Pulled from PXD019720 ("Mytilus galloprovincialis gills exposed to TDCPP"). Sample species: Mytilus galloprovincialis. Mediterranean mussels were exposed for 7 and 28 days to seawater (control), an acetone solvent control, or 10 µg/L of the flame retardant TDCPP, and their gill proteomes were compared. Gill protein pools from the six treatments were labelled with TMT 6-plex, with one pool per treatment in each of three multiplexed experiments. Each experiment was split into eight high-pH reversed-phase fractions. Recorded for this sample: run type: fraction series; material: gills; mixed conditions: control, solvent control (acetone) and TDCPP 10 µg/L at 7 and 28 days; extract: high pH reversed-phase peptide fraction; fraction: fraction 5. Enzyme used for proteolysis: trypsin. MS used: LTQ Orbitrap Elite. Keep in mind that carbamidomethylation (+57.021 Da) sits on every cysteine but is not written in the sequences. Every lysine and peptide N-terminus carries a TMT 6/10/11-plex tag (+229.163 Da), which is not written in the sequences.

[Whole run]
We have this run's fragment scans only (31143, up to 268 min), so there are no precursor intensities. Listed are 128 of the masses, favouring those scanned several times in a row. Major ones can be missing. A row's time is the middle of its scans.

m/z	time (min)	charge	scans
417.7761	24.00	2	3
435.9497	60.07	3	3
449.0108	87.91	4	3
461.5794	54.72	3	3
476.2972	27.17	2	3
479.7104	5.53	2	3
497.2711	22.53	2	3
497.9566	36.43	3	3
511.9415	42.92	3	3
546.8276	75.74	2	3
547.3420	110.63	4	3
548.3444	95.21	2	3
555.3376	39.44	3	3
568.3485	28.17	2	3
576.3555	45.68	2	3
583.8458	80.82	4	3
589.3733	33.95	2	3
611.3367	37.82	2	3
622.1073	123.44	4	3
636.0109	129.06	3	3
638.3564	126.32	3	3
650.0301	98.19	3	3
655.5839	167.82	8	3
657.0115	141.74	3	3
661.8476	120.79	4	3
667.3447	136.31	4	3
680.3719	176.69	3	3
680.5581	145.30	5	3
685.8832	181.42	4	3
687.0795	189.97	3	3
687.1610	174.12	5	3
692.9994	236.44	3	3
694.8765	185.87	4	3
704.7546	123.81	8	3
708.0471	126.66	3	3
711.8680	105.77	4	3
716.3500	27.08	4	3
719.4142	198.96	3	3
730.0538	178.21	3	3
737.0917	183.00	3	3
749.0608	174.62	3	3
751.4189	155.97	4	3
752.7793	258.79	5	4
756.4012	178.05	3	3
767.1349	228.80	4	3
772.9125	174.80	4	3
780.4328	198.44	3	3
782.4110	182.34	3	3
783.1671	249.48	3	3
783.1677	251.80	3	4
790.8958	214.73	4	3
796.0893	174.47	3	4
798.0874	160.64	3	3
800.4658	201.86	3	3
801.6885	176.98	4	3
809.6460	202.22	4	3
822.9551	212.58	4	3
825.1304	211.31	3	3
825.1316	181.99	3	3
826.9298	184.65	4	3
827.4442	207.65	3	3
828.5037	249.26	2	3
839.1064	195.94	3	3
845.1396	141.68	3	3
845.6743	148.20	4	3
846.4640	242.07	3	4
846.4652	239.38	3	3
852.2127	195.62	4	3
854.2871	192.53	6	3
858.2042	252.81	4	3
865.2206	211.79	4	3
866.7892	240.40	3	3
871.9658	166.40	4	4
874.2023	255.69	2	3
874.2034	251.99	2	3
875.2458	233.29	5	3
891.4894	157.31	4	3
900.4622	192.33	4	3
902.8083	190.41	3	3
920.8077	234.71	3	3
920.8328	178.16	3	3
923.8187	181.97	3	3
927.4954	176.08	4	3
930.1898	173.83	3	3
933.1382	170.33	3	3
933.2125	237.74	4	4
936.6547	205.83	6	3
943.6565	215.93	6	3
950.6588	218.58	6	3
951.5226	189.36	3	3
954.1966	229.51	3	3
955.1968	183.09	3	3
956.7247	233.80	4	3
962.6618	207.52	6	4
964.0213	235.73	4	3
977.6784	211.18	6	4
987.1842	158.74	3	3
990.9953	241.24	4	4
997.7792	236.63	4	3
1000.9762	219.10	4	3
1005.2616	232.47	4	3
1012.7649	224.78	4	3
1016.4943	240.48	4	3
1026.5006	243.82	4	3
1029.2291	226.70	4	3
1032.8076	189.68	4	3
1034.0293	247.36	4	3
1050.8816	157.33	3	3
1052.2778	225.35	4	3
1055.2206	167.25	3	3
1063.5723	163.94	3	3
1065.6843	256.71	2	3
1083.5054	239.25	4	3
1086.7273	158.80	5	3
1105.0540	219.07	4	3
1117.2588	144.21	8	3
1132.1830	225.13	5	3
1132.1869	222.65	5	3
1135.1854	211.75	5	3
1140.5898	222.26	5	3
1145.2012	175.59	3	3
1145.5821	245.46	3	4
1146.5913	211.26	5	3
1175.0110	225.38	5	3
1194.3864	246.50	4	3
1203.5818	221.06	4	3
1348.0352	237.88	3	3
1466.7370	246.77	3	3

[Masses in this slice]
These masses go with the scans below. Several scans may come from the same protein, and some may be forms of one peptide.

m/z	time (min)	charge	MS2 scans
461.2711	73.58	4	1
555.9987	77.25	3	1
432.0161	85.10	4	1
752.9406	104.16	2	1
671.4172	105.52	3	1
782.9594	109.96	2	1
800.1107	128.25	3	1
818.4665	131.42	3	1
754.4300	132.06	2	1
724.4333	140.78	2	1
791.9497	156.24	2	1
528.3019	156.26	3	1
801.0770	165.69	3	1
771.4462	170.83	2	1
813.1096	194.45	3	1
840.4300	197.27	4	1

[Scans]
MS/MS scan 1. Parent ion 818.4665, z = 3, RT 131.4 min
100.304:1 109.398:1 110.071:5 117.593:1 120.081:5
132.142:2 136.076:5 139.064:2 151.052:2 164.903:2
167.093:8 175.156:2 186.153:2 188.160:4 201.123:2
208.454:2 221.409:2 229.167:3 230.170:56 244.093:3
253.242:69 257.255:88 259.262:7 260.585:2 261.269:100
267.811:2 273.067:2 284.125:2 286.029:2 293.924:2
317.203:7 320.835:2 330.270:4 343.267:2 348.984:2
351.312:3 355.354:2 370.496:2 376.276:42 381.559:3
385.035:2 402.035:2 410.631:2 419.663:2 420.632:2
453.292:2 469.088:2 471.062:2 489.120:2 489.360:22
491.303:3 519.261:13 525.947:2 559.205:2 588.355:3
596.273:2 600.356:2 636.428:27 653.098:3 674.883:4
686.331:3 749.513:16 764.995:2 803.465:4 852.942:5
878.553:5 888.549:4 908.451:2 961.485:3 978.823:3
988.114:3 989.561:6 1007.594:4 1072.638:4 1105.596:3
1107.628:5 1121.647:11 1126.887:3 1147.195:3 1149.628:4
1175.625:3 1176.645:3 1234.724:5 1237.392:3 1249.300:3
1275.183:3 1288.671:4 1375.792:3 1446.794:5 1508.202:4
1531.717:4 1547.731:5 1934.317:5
Fragment annotation: y1 +K at 376.276, y2 +L at 489.360, y3 +F at 636.428, y4 +L at 749.513, y5 +E at 878.553, y6 +E at 1007.594, y7 +N at 1121.647, y8 +L at 1234.724, b1 +S at 317.203, b3 +SD at 519.261, b9 at 1446.794, b11 2+ +EE at 852.942, F immonium at 120.081, intact tag at 230.170
Candidate peptides:
#1 SSDKNQTLNEELFLK, high
From: Kindlin 2 (MGAL_10B024058, A0A8B6HSW4)

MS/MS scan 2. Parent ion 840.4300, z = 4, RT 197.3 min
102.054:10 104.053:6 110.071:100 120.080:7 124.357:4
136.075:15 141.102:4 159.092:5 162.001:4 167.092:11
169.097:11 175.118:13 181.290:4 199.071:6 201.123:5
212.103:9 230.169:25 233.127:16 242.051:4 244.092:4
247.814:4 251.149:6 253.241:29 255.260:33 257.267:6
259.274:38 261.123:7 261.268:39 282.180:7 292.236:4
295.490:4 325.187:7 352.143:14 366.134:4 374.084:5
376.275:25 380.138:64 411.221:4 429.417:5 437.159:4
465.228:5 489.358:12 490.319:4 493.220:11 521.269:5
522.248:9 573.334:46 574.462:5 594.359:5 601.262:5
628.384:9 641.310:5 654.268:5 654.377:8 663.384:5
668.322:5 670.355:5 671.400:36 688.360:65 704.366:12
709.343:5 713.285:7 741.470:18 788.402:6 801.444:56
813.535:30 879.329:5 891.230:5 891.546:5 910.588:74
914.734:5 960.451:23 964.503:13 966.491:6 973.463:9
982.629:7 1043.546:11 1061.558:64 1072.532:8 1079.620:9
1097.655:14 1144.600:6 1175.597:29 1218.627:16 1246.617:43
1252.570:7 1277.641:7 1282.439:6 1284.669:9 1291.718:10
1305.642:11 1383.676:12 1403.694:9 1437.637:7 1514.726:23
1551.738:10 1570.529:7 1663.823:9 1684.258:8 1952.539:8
Fragment annotation: y1 +R at 175.118, y5 at 573.334, y6 +N(deam) at 688.360, y7 +L at 801.444, y8 +Y at 964.503, y9 +P at 1061.558, y12 +VEN at 1403.694, b4 at 671.400, b8 at 1175.597, b9 +A at 1246.617, b10 +H at 1383.676, b11 +M at 1514.726, y6-H2O at 670.355, y9-H2O at 1043.546, b4-NH3 at 654.377, a9 at 1218.627, internal PDEYAH at 713.285, E immonium at 102.054, M immonium at 104.053, H immonium at 110.071, Y immonium at 136.075, intact tag at 230.169
Candidate peptides:
#1 RLGDPDEYAHMVQTIVENPYLN(deam)GEVIR, fairly high
From: 3-hydroxyacyl-CoA dehydrogenase type-2 (U3GM45)

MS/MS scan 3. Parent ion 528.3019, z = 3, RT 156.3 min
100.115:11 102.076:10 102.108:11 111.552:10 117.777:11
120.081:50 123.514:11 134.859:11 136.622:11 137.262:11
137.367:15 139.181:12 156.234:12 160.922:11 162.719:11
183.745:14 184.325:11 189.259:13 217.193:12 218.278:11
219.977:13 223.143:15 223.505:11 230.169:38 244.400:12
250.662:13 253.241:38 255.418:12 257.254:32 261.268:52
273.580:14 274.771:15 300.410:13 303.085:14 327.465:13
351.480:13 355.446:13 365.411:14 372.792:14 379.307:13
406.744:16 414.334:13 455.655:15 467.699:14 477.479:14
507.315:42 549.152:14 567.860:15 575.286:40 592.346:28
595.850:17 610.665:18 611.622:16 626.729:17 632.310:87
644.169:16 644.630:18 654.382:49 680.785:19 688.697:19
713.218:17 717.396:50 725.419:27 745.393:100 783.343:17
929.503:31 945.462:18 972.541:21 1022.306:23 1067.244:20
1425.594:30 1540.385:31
Fragment annotation: y2 +MK at 507.315, y3 +F at 654.382, y4 +A at 725.419, b3 +ESE at 575.286, b4 +G at 632.310, b5 +I at 745.393, b7 +IA at 929.503, a5 at 717.396, F immonium at 120.081, intact tag at 230.169
Candidate peptides:
#1 ESEGIIAFMK, high
From: Protein disulfide-isomerase (MGAL_10B042352, A0A8B6BL85)

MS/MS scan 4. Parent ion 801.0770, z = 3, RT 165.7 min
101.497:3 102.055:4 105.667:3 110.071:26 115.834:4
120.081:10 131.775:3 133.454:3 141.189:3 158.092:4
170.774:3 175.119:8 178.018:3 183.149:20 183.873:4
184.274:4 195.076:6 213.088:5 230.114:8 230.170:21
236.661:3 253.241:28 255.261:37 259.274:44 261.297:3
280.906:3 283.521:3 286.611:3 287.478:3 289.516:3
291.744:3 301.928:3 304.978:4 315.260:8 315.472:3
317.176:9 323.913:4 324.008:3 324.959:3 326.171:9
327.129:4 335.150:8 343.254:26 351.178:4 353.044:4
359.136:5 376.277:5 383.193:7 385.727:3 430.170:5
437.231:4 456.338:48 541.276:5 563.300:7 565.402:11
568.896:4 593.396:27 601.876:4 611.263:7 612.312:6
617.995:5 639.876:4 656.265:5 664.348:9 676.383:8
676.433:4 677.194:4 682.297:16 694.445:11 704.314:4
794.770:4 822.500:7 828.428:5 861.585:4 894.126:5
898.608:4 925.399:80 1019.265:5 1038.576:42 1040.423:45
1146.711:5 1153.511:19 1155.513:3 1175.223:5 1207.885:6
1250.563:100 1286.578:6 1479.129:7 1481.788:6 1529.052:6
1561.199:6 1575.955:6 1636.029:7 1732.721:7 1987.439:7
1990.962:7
Fragment annotation: y1 +R at 175.119, y2 +C at 335.150, y4 +FE at 611.263, y5 +A at 682.297, y7 +GW at 925.399, y8 +D at 1040.423, y9 +I at 1153.511, y10 +P at 1250.563, b1 +L at 343.254, b2 +L at 456.338, b3 +H at 593.396, b4 +T at 694.445, b5 +Q at 822.500, b7 +TD at 1038.576, y1-NH3 at 158.092, b4-H2O at 676.433, a1 at 315.260, a3 at 565.402, internal TQ at 230.114, internal DIP at 326.171, internal DGW at 359.136, internal PIDG at 383.193, internal DGWA at 430.170, E immonium at 102.055, H immonium at 110.071, F immonium at 120.081, intact tag at 230.170
Candidate peptides:
#1 LLHTQTDIPIDGWAFECR, high
From: Propionyl-CoA carboxylase alpha chain, mitochondrial (MGAL_10B025747, A0A8B6EHM7)

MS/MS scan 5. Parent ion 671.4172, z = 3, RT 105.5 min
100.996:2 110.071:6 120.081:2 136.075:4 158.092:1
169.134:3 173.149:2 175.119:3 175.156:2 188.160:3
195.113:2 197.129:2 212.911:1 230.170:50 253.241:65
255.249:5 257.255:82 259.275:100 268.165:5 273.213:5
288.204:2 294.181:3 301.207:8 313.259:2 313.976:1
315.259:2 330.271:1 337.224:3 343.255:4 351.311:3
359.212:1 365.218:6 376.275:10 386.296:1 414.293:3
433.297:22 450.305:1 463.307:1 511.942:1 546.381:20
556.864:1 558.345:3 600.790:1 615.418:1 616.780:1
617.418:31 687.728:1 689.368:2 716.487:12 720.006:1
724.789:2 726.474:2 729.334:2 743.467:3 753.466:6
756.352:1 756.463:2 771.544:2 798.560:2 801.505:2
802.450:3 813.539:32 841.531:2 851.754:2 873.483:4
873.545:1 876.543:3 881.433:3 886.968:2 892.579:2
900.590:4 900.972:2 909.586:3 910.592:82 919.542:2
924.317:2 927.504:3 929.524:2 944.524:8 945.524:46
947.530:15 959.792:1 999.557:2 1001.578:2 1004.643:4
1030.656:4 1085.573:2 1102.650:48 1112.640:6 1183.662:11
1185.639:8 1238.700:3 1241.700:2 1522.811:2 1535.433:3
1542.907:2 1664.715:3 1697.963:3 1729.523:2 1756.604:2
Fragment annotation: y1 +K at 376.275, y2 +G at 433.297, y3 +L at 546.381, y4 +A at 617.418, y5 +V at 716.487, y6 +P at 813.539, y7 +P at 910.592, y10 +ESD at 1241.700, b1 +A at 301.207, b2 +L at 414.293, b3 +K at 771.544, b4 +E at 900.590, b6 +SD at 1102.650, a1 at 273.213, a2 at 386.296, internal PVA at 268.165, internal PPV at 294.181, internal PPVA at 365.218, internal KESD at 689.368, intact tag at 230.170
Candidate peptides:
#1 ALKESDPPVALGK, high
From: Protein disulfide-isomerase (MGAL_10B042352, A0A8B6BL85)

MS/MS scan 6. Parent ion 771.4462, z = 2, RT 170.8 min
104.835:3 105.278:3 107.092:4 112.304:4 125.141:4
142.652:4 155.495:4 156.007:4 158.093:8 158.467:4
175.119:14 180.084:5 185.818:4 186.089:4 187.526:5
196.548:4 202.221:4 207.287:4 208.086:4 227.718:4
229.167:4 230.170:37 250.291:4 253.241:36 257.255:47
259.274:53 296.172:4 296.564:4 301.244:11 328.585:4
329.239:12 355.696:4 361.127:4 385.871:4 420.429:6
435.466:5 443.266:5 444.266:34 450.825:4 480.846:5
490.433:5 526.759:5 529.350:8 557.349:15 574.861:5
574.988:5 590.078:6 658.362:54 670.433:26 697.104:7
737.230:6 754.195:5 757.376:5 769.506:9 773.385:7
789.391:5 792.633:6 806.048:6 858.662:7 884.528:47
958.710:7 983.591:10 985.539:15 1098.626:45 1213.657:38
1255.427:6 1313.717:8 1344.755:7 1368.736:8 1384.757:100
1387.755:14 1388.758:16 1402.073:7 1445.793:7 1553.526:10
Fragment annotation: y1 +R at 175.119, y6 at 658.362, y7 +D at 773.385, y9 +LV at 985.539, y10 +I at 1098.626, y11 +D at 1213.657, b1 +V at 329.239, b2 +D at 444.266, b3 +I at 557.349, b4 +L at 670.433, b5 +V at 769.506, b6 +D at 884.528, b7 +V at 983.591, y1-NH3 at 158.093, a1 at 301.244, a3 at 529.350, intact tag at 230.170
Candidate peptides:
#1 VDILVDVANQAR, high
From: Protein disulfide-isomerase (MGAL_10B042352, A0A8B6BL85)

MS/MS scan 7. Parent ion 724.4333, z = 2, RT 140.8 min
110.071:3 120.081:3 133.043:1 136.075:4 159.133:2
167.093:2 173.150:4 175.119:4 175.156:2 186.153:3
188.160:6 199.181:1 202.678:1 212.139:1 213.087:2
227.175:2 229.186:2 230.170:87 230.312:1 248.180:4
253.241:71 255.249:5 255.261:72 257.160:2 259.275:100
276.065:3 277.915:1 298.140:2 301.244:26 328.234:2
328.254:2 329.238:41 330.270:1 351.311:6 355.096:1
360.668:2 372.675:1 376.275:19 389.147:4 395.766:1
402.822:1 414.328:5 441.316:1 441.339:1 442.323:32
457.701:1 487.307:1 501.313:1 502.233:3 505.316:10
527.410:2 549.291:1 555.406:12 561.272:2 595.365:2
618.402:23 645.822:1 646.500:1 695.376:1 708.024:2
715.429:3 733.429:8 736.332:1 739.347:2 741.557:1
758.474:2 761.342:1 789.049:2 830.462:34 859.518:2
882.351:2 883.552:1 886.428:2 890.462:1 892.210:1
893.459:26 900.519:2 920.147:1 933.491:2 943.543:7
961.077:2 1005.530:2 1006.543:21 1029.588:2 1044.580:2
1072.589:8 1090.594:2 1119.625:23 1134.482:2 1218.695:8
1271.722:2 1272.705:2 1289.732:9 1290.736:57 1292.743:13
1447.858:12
Fragment annotation: y1 +K at 376.275, y2 +E at 505.316, y3 +L at 618.402, y4 +D at 733.429, y5 +C at 893.459, y6 +L at 1006.543, y7 +I at 1119.625, b1 +V at 329.238, b2 +I at 442.323, b3 +L at 555.406, b5 +CD at 830.462, b6 +L at 943.543, b7 +E at 1072.589, y2-H2O at 487.307, a1 at 301.244, a2 at 414.328, a3 at 527.410, precursor at 1447.858, internal LCD at 389.147, internal ILCD at 502.233, C(cam) immonium at 133.043, intact tag at 230.170
Candidate peptides:
#1 VILCDLEK, fairly high
From: 3-hydroxyacyl-CoA dehydrogenase type-2 (U3GM45)

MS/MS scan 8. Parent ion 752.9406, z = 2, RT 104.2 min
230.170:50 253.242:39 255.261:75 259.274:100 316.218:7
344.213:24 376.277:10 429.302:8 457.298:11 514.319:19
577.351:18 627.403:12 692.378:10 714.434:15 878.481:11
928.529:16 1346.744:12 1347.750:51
Fragment annotation: y1 +K at 376.277, y3 +NS at 577.351, y4 +D at 692.378, y6 +SV at 878.481, b1 +N at 344.213, b2 +L at 457.298, b3 +G at 514.319, b4 +L at 627.403, b5 +S at 714.434, b7 +VD at 928.529, a1 at 316.218, a2 at 429.302, intact tag at 230.170
Candidate peptides:
#1 NLGLSVDNSK, high
From: Dolichyl-diphosphooligosaccharide--protein glycosyltransferase subunit 2 (MGAL_10B046486, A0A8B6DX16)

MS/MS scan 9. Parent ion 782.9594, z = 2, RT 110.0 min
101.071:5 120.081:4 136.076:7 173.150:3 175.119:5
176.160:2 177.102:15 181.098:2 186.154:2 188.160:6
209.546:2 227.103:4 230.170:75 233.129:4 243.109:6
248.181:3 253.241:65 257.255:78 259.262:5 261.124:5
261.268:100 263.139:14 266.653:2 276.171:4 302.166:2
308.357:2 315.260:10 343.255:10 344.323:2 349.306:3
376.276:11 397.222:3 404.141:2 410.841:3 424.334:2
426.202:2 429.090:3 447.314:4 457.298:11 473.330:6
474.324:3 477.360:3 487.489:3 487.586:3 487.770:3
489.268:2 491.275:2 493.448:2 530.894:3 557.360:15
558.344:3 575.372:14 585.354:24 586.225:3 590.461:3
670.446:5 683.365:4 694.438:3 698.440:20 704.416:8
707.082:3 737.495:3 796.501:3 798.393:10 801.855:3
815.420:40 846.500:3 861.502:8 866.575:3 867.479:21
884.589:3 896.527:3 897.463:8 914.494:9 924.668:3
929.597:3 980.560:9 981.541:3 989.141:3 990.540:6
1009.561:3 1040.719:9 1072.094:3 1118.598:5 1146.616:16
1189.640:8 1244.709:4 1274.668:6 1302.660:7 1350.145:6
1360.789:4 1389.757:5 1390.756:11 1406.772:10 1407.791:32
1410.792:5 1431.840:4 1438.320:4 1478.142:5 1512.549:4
Fragment annotation: y1 +K at 376.276, y2 +A at 447.314, y3 +Q at 575.372, y4 +E at 704.416, y5 +Y at 867.479, y6 +I at 980.560, b1 +I at 343.255, b2 +N at 457.298, b3 +Q at 585.354, b4 +I at 698.440, b5 +Y at 861.502, b6 +E at 990.540, b7 +Q at 1118.598, b8 +A at 1189.640, y3-NH3 at 558.344, a1 at 315.260, a3 at 557.360, a4 at 670.446, Q immonium at 101.071, Y immonium at 136.076, intact tag at 230.170
Candidate peptides:
#1 INQIYEQAK, high
From: Kindlin 2 (MGAL_10B024058, A0A8B6HSW4)

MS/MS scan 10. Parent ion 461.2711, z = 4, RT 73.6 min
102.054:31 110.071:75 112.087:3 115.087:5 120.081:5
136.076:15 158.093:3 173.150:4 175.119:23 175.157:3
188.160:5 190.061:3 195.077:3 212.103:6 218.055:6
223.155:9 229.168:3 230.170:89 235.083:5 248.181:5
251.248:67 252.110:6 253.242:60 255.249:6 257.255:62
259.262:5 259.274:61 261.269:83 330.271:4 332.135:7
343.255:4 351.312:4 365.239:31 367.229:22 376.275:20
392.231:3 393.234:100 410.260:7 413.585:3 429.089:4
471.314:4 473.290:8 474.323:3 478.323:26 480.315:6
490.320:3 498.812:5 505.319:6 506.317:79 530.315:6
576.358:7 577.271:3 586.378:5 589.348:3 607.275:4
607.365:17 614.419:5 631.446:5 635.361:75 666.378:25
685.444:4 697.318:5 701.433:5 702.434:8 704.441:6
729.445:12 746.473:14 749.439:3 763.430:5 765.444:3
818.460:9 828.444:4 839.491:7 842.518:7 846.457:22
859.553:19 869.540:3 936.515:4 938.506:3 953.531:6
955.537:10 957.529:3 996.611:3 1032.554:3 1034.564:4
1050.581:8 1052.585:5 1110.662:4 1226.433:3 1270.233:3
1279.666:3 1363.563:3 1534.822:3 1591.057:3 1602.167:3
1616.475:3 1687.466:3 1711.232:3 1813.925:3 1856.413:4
Fragment annotation: y1 +R at 175.119, y3 +KV at 631.446, y4 +D at 746.473, y5 +I at 859.553, y6 +H at 996.611, y6 2+ at 498.812, y7 +N at 1110.662, b1 +Y at 393.234, b2 +I at 506.317, b3 +E at 635.361, b5 +PN at 846.457, y1-NH3 at 158.093, y3-NH3 at 614.419, y4-NH3 at 729.445, b5-H2O at 828.444, a1 at 365.239, a2 at 478.323, a3 at 607.365, a5 at 818.460, internal PNHID at 577.271, internal IDK at 586.378, internal IDKV at 685.444, E immonium at 102.054, H immonium at 110.071, R-NH3 immonium at 112.087, Y immonium at 136.076, intact tag at 230.170
Candidate peptides:
#1 YIEPNHIDKVR, high
From: a variant or close relative of Propionyl-CoA carboxylase alpha chain, mitochondrial (MGAL_10B025747, A0A8B6EHM7)

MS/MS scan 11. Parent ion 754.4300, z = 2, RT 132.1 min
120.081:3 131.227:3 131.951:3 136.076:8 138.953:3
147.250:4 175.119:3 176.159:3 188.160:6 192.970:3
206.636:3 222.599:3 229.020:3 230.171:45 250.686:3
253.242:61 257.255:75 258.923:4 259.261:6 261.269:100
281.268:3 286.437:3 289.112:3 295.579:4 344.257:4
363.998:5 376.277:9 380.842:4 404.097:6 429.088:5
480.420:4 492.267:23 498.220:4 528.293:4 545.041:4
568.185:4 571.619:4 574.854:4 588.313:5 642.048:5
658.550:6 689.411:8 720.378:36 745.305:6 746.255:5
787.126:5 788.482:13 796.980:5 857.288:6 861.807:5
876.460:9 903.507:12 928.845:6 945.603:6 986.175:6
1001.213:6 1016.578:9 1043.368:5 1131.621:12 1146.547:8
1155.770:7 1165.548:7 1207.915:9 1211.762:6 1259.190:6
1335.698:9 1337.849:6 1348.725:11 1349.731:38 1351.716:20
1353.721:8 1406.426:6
Fragment annotation: y1 +K at 376.277, y5 at 689.411, y6 +V at 788.482, y7 +D at 903.507, y8 +L at 1016.578, y9 +D at 1131.621, b2 +FD at 492.267, b4 +LD at 720.378, b6 +VG at 876.460, F immonium at 120.081, intact tag at 230.171
Candidate peptides:
#1 FDLDVGANAK, high
From: Dolichyl-diphosphooligosaccharide--protein glycosyltransferase subunit 2 (MGAL_10B046486, A0A8B6DX16)

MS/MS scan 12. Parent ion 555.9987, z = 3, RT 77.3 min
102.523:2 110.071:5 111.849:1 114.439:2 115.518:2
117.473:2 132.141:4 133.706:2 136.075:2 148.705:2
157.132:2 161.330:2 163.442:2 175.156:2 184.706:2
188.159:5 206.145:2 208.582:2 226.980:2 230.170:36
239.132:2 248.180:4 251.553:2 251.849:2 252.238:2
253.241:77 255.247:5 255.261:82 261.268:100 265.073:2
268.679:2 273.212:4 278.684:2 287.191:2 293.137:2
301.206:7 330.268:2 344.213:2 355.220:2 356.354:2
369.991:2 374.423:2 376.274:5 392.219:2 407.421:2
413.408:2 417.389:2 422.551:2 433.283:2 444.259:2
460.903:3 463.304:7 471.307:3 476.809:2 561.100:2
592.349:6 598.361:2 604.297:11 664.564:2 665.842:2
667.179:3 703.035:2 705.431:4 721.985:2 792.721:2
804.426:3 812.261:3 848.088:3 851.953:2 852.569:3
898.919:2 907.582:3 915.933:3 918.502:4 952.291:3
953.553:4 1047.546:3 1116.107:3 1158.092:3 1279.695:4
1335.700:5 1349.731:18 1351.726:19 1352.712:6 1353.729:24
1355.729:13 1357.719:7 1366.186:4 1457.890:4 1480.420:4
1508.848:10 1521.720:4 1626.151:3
Fragment annotation: y1 +K at 376.274, y2 +S at 463.304, y3 +E at 592.349, y4 +I at 705.431, b1 +A at 301.206, b4 +MGD at 604.297, y4-H2O 2+ at 344.213, a1 at 273.212, intact tag at 230.170
Candidate peptides:
#1 AMGDKIESK, fairly high
From: Propionyl-CoA carboxylase alpha chain, mitochondrial (MGAL_10B025747, A0A8B6EHM7)

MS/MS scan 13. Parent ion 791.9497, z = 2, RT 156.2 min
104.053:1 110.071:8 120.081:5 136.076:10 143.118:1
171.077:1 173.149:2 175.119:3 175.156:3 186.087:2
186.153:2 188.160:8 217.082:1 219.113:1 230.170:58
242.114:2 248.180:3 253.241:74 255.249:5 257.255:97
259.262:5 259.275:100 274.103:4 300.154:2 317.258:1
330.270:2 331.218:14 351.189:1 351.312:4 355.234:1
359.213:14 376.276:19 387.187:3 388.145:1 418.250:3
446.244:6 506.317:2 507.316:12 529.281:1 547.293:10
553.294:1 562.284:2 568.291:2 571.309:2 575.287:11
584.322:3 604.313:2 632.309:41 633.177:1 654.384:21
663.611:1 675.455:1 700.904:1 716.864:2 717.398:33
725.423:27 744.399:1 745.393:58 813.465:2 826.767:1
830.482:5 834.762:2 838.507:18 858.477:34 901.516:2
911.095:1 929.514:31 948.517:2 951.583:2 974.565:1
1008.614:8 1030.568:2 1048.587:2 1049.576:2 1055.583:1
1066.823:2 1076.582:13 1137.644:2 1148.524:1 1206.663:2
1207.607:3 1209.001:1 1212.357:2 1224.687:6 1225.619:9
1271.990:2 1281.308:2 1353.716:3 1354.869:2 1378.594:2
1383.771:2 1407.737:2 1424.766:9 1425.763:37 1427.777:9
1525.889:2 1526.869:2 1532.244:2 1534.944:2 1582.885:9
The same neutral mass as scan 3, in a different charge state and at about the same time. Recurring here: scan 3's b3, b4, b5, b7, y2, y3 and y4.
Fragment annotation: y1 +K at 376.276, y2 +M at 507.316, y3 +F at 654.384, y4 +A at 725.423, y5 +I at 838.507, y6 +I at 951.583, y7 +G at 1008.614, y8 +E at 1137.644, y9 +S at 1224.687, b1 +E at 359.213, b2 +S at 446.244, b3 +E at 575.287, b4 +G at 632.309, b5 +I at 745.393, b6 +I at 858.477, b7 +A at 929.514, b8 +F at 1076.582, a1 at 331.218, a2 at 418.250, a3 at 547.293, a4 at 604.313, a5 at 717.398, a6 at 830.482, a7 at 901.516, a8 at 1048.587, precursor at 1582.885, internal SEG at 274.103, internal EGI at 300.154, internal GIIA at 355.234, internal SEGI at 387.187, M immonium at 104.053, F immonium at 120.081, intact tag at 230.170
Candidate peptides:
#1 ESEGIIAFMK, high
From: Protein disulfide-isomerase (MGAL_10B042352, A0A8B6BL85)

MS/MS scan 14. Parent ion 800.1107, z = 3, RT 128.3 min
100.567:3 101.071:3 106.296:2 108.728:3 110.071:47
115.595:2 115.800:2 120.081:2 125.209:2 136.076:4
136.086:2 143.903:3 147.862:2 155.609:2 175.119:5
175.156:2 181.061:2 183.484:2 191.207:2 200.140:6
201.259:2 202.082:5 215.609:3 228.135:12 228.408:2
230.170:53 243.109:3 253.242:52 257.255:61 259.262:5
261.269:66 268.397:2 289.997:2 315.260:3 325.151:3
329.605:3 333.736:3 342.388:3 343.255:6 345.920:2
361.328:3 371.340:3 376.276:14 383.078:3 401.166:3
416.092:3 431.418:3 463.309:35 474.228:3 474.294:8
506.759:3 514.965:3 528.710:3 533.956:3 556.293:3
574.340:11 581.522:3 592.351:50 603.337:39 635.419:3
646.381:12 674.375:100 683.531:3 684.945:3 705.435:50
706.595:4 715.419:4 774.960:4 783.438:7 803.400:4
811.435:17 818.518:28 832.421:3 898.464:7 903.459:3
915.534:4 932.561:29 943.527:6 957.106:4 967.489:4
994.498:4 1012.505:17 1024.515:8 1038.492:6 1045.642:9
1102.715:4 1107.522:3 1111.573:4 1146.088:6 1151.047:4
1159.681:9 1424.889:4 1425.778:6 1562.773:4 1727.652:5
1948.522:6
Fragment annotation: y1 +K at 376.276, y2 +S at 463.309, y3 +E at 592.351, y4 +I at 705.435, y5 +L at 818.518, y6 +N at 932.561, y7 +L at 1045.642, y8 +N at 1159.681, b1 +I at 343.255, b2 +M at 474.294, b3 +E at 603.337, b4 +A at 674.375, b5 +H at 811.435, b6 +S at 898.464, b7 +N at 1012.505, b7 2+ at 506.759, b8 +V at 1111.573, b8 2+ at 556.293, y3-H2O at 574.340, y6-NH3 at 915.534, b7-H2O at 994.498, a1 at 315.260, a4 at 646.381, a5 at 783.438, internal VQ-CO at 200.140, internal SN at 202.082, internal VQ at 228.135, internal QN at 243.109, Q immonium at 101.071, H immonium at 110.071, intact tag at 230.170
Candidate peptides:
#1 IMEAHSNVQNLNLIESK, high
From: Kindlin 2 (MGAL_10B024058, A0A8B6HSW4)

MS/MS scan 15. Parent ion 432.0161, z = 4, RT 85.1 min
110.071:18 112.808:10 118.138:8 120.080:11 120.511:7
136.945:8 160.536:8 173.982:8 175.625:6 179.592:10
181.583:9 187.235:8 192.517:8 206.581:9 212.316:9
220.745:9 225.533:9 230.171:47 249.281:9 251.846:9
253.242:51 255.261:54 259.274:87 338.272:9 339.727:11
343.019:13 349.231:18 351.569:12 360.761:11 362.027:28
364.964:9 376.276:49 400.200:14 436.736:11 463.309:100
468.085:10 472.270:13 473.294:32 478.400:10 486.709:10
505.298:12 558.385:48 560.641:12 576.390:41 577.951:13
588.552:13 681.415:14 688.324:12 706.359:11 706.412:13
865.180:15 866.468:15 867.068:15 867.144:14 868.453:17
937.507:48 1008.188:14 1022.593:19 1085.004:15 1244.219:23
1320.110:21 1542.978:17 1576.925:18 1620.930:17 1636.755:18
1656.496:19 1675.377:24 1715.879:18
Fragment annotation: y1 +K at 376.276, y2 +S at 463.309, y3 +L at 576.390, b5 at 866.468, b6 +A at 937.507, y3-H2O at 558.385, H immonium at 110.071, intact tag at 230.171
Candidate peptides:
#1 HLRDDAIVLSK, high
From: Dolichyl-diphosphooligosaccharide--protein glycosyltransferase subunit 2 (MGAL_10B046486, A0A8B6DX16)

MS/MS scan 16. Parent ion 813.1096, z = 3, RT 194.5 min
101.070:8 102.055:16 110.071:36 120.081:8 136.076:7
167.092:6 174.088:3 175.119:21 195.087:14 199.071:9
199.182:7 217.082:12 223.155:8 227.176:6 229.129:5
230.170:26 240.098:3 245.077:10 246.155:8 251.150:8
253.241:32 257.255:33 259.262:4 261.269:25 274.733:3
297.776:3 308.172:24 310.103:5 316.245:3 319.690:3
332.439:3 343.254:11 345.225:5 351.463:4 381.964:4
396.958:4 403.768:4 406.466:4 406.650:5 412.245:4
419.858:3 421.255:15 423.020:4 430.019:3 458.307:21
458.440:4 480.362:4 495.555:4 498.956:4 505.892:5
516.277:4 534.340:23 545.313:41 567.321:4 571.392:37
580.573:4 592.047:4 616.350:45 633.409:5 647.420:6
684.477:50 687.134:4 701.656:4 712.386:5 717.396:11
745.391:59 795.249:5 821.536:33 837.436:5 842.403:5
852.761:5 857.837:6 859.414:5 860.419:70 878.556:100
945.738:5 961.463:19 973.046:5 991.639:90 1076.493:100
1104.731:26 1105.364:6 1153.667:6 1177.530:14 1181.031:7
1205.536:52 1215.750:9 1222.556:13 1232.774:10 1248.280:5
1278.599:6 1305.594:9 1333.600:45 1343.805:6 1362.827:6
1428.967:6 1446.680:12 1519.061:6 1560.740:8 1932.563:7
Fragment annotation: y1 +R at 175.119, y2 +A at 246.155, y3 +V at 345.225, y4 +I at 458.307, y5 +L at 571.392, y6 +L at 684.477, y7 +H at 821.536, y8 +G at 878.556, y9 +L at 991.639, y10 +L at 1104.731, y11 +Q at 1232.774, b1 +L at 343.254, b3 +SD at 545.313, b4 +A at 616.350, b5 +E at 745.391, b6 +D at 860.419, b7 +T at 961.463, b8 +D at 1076.493, b9 +E at 1205.536, b10 +Q at 1333.600, b11 +L at 1446.680, y2-NH3 at 229.129, y11-NH3 at 1215.750, y12-H2O at 1343.805, b6-H2O at 842.403, a5 at 717.396, a10 at 1305.594, internal GH-CO at 167.092, internal GH at 195.087, internal DT-H2O at 199.071, internal LL-CO at 199.182, internal DT at 217.082, internal HL-CO at 223.155, internal LL at 227.176, internal ED at 245.077, internal HL at 251.150, internal LGH at 308.172, internal LLGH at 421.255, Q immonium at 101.070, E immonium at 102.055, H immonium at 110.071, intact tag at 230.170
Candidate peptides:
#1 LSDAEDTDEQLLGHLLIVAR, high
From: Histidine triad (HIT) family protein (MGAL_10B094417, A0A8B6C7Q3)

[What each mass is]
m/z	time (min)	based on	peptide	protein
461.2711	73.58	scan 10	YIEPNHIDKVR	a variant or close relative of Propionyl-CoA carboxylase alpha chain, mitochondrial (A0A8B6EHM7)
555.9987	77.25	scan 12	AMGDKIESK	Propionyl-CoA carboxylase alpha chain, mitochondrial (A0A8B6EHM7)
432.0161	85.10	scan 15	HLRDDAIVLSK	Dolichyl-diphosphooligosaccharide--protein glycosyltransferase subunit 2 (A0A8B6DX16)
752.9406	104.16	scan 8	NLGLSVDNSK	Dolichyl-diphosphooligosaccharide--protein glycosyltransferase subunit 2 (A0A8B6DX16)
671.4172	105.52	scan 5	ALKESDPPVALGK	Protein disulfide-isomerase (A0A8B6BL85)
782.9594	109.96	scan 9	INQIYEQAK	Kindlin 2 (A0A8B6HSW4)
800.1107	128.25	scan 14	IMEAHSNVQNLNLIESK	Kindlin 2 (A0A8B6HSW4)
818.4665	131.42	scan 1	SSDKNQTLNEELFLK	Kindlin 2 (A0A8B6HSW4)
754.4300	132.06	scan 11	FDLDVGANAK	Dolichyl-diphosphooligosaccharide--protein glycosyltransferase subunit 2 (A0A8B6DX16)
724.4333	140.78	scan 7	VILCDLEK	3-hydroxyacyl-CoA dehydrogenase type-2 (U3GM45)
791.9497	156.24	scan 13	ESEGIIAFMK	Protein disulfide-isomerase (A0A8B6BL85)
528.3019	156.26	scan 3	ESEGIIAFMK	Protein disulfide-isomerase (A0A8B6BL85)
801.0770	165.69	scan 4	LLHTQTDIPIDGWAFECR	Propionyl-CoA carboxylase alpha chain, mitochondrial (A0A8B6EHM7)
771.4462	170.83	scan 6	VDILVDVANQAR	Protein disulfide-isomerase (A0A8B6BL85)
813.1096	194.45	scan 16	LSDAEDTDEQLLGHLLIVAR	Histidine triad (HIT) family protein (A0A8B6C7Q3)
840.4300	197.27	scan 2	RLGDPDEYAHMVQTIVENPYLN(deam)GEVIR	3-hydroxyacyl-CoA dehydrogenase type-2 (U3GM45)

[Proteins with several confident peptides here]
- Scans 1, 9 and 14: 3 peptides of Kindlin 2 (MGAL_10B024058, A0A8B6HSW4). These scans cover residues 180-188, 433-449 and 553-567 of its 573 residues.
- Scans 2 and 7: 2 peptides of 3-hydroxyacyl-CoA dehydrogenase type-2 (U3GM45). These scans cover residues 35-42 and 224-250 of its 259 residues.
- Scans 3, 5, 6 and 13: 3 peptides of Protein disulfide-isomerase (MGAL_10B042352, A0A8B6BL85). These scans cover residues 83-95, 132-141 and 294-305 of its 617 residues.
- Scans 4, 10 and 12: 3 peptides of Propionyl-CoA carboxylase alpha chain, mitochondrial (MGAL_10B025747, A0A8B6EHM7) or of its close relatives.
- Scans 8, 11 and 15: 3 peptides of Dolichyl-diphosphooligosaccharide--protein glycosyltransferase subunit 2 (MGAL_10B046486, A0A8B6DX16). These scans cover residues 132-141, 308-318 and 462-471 of its 652 residues.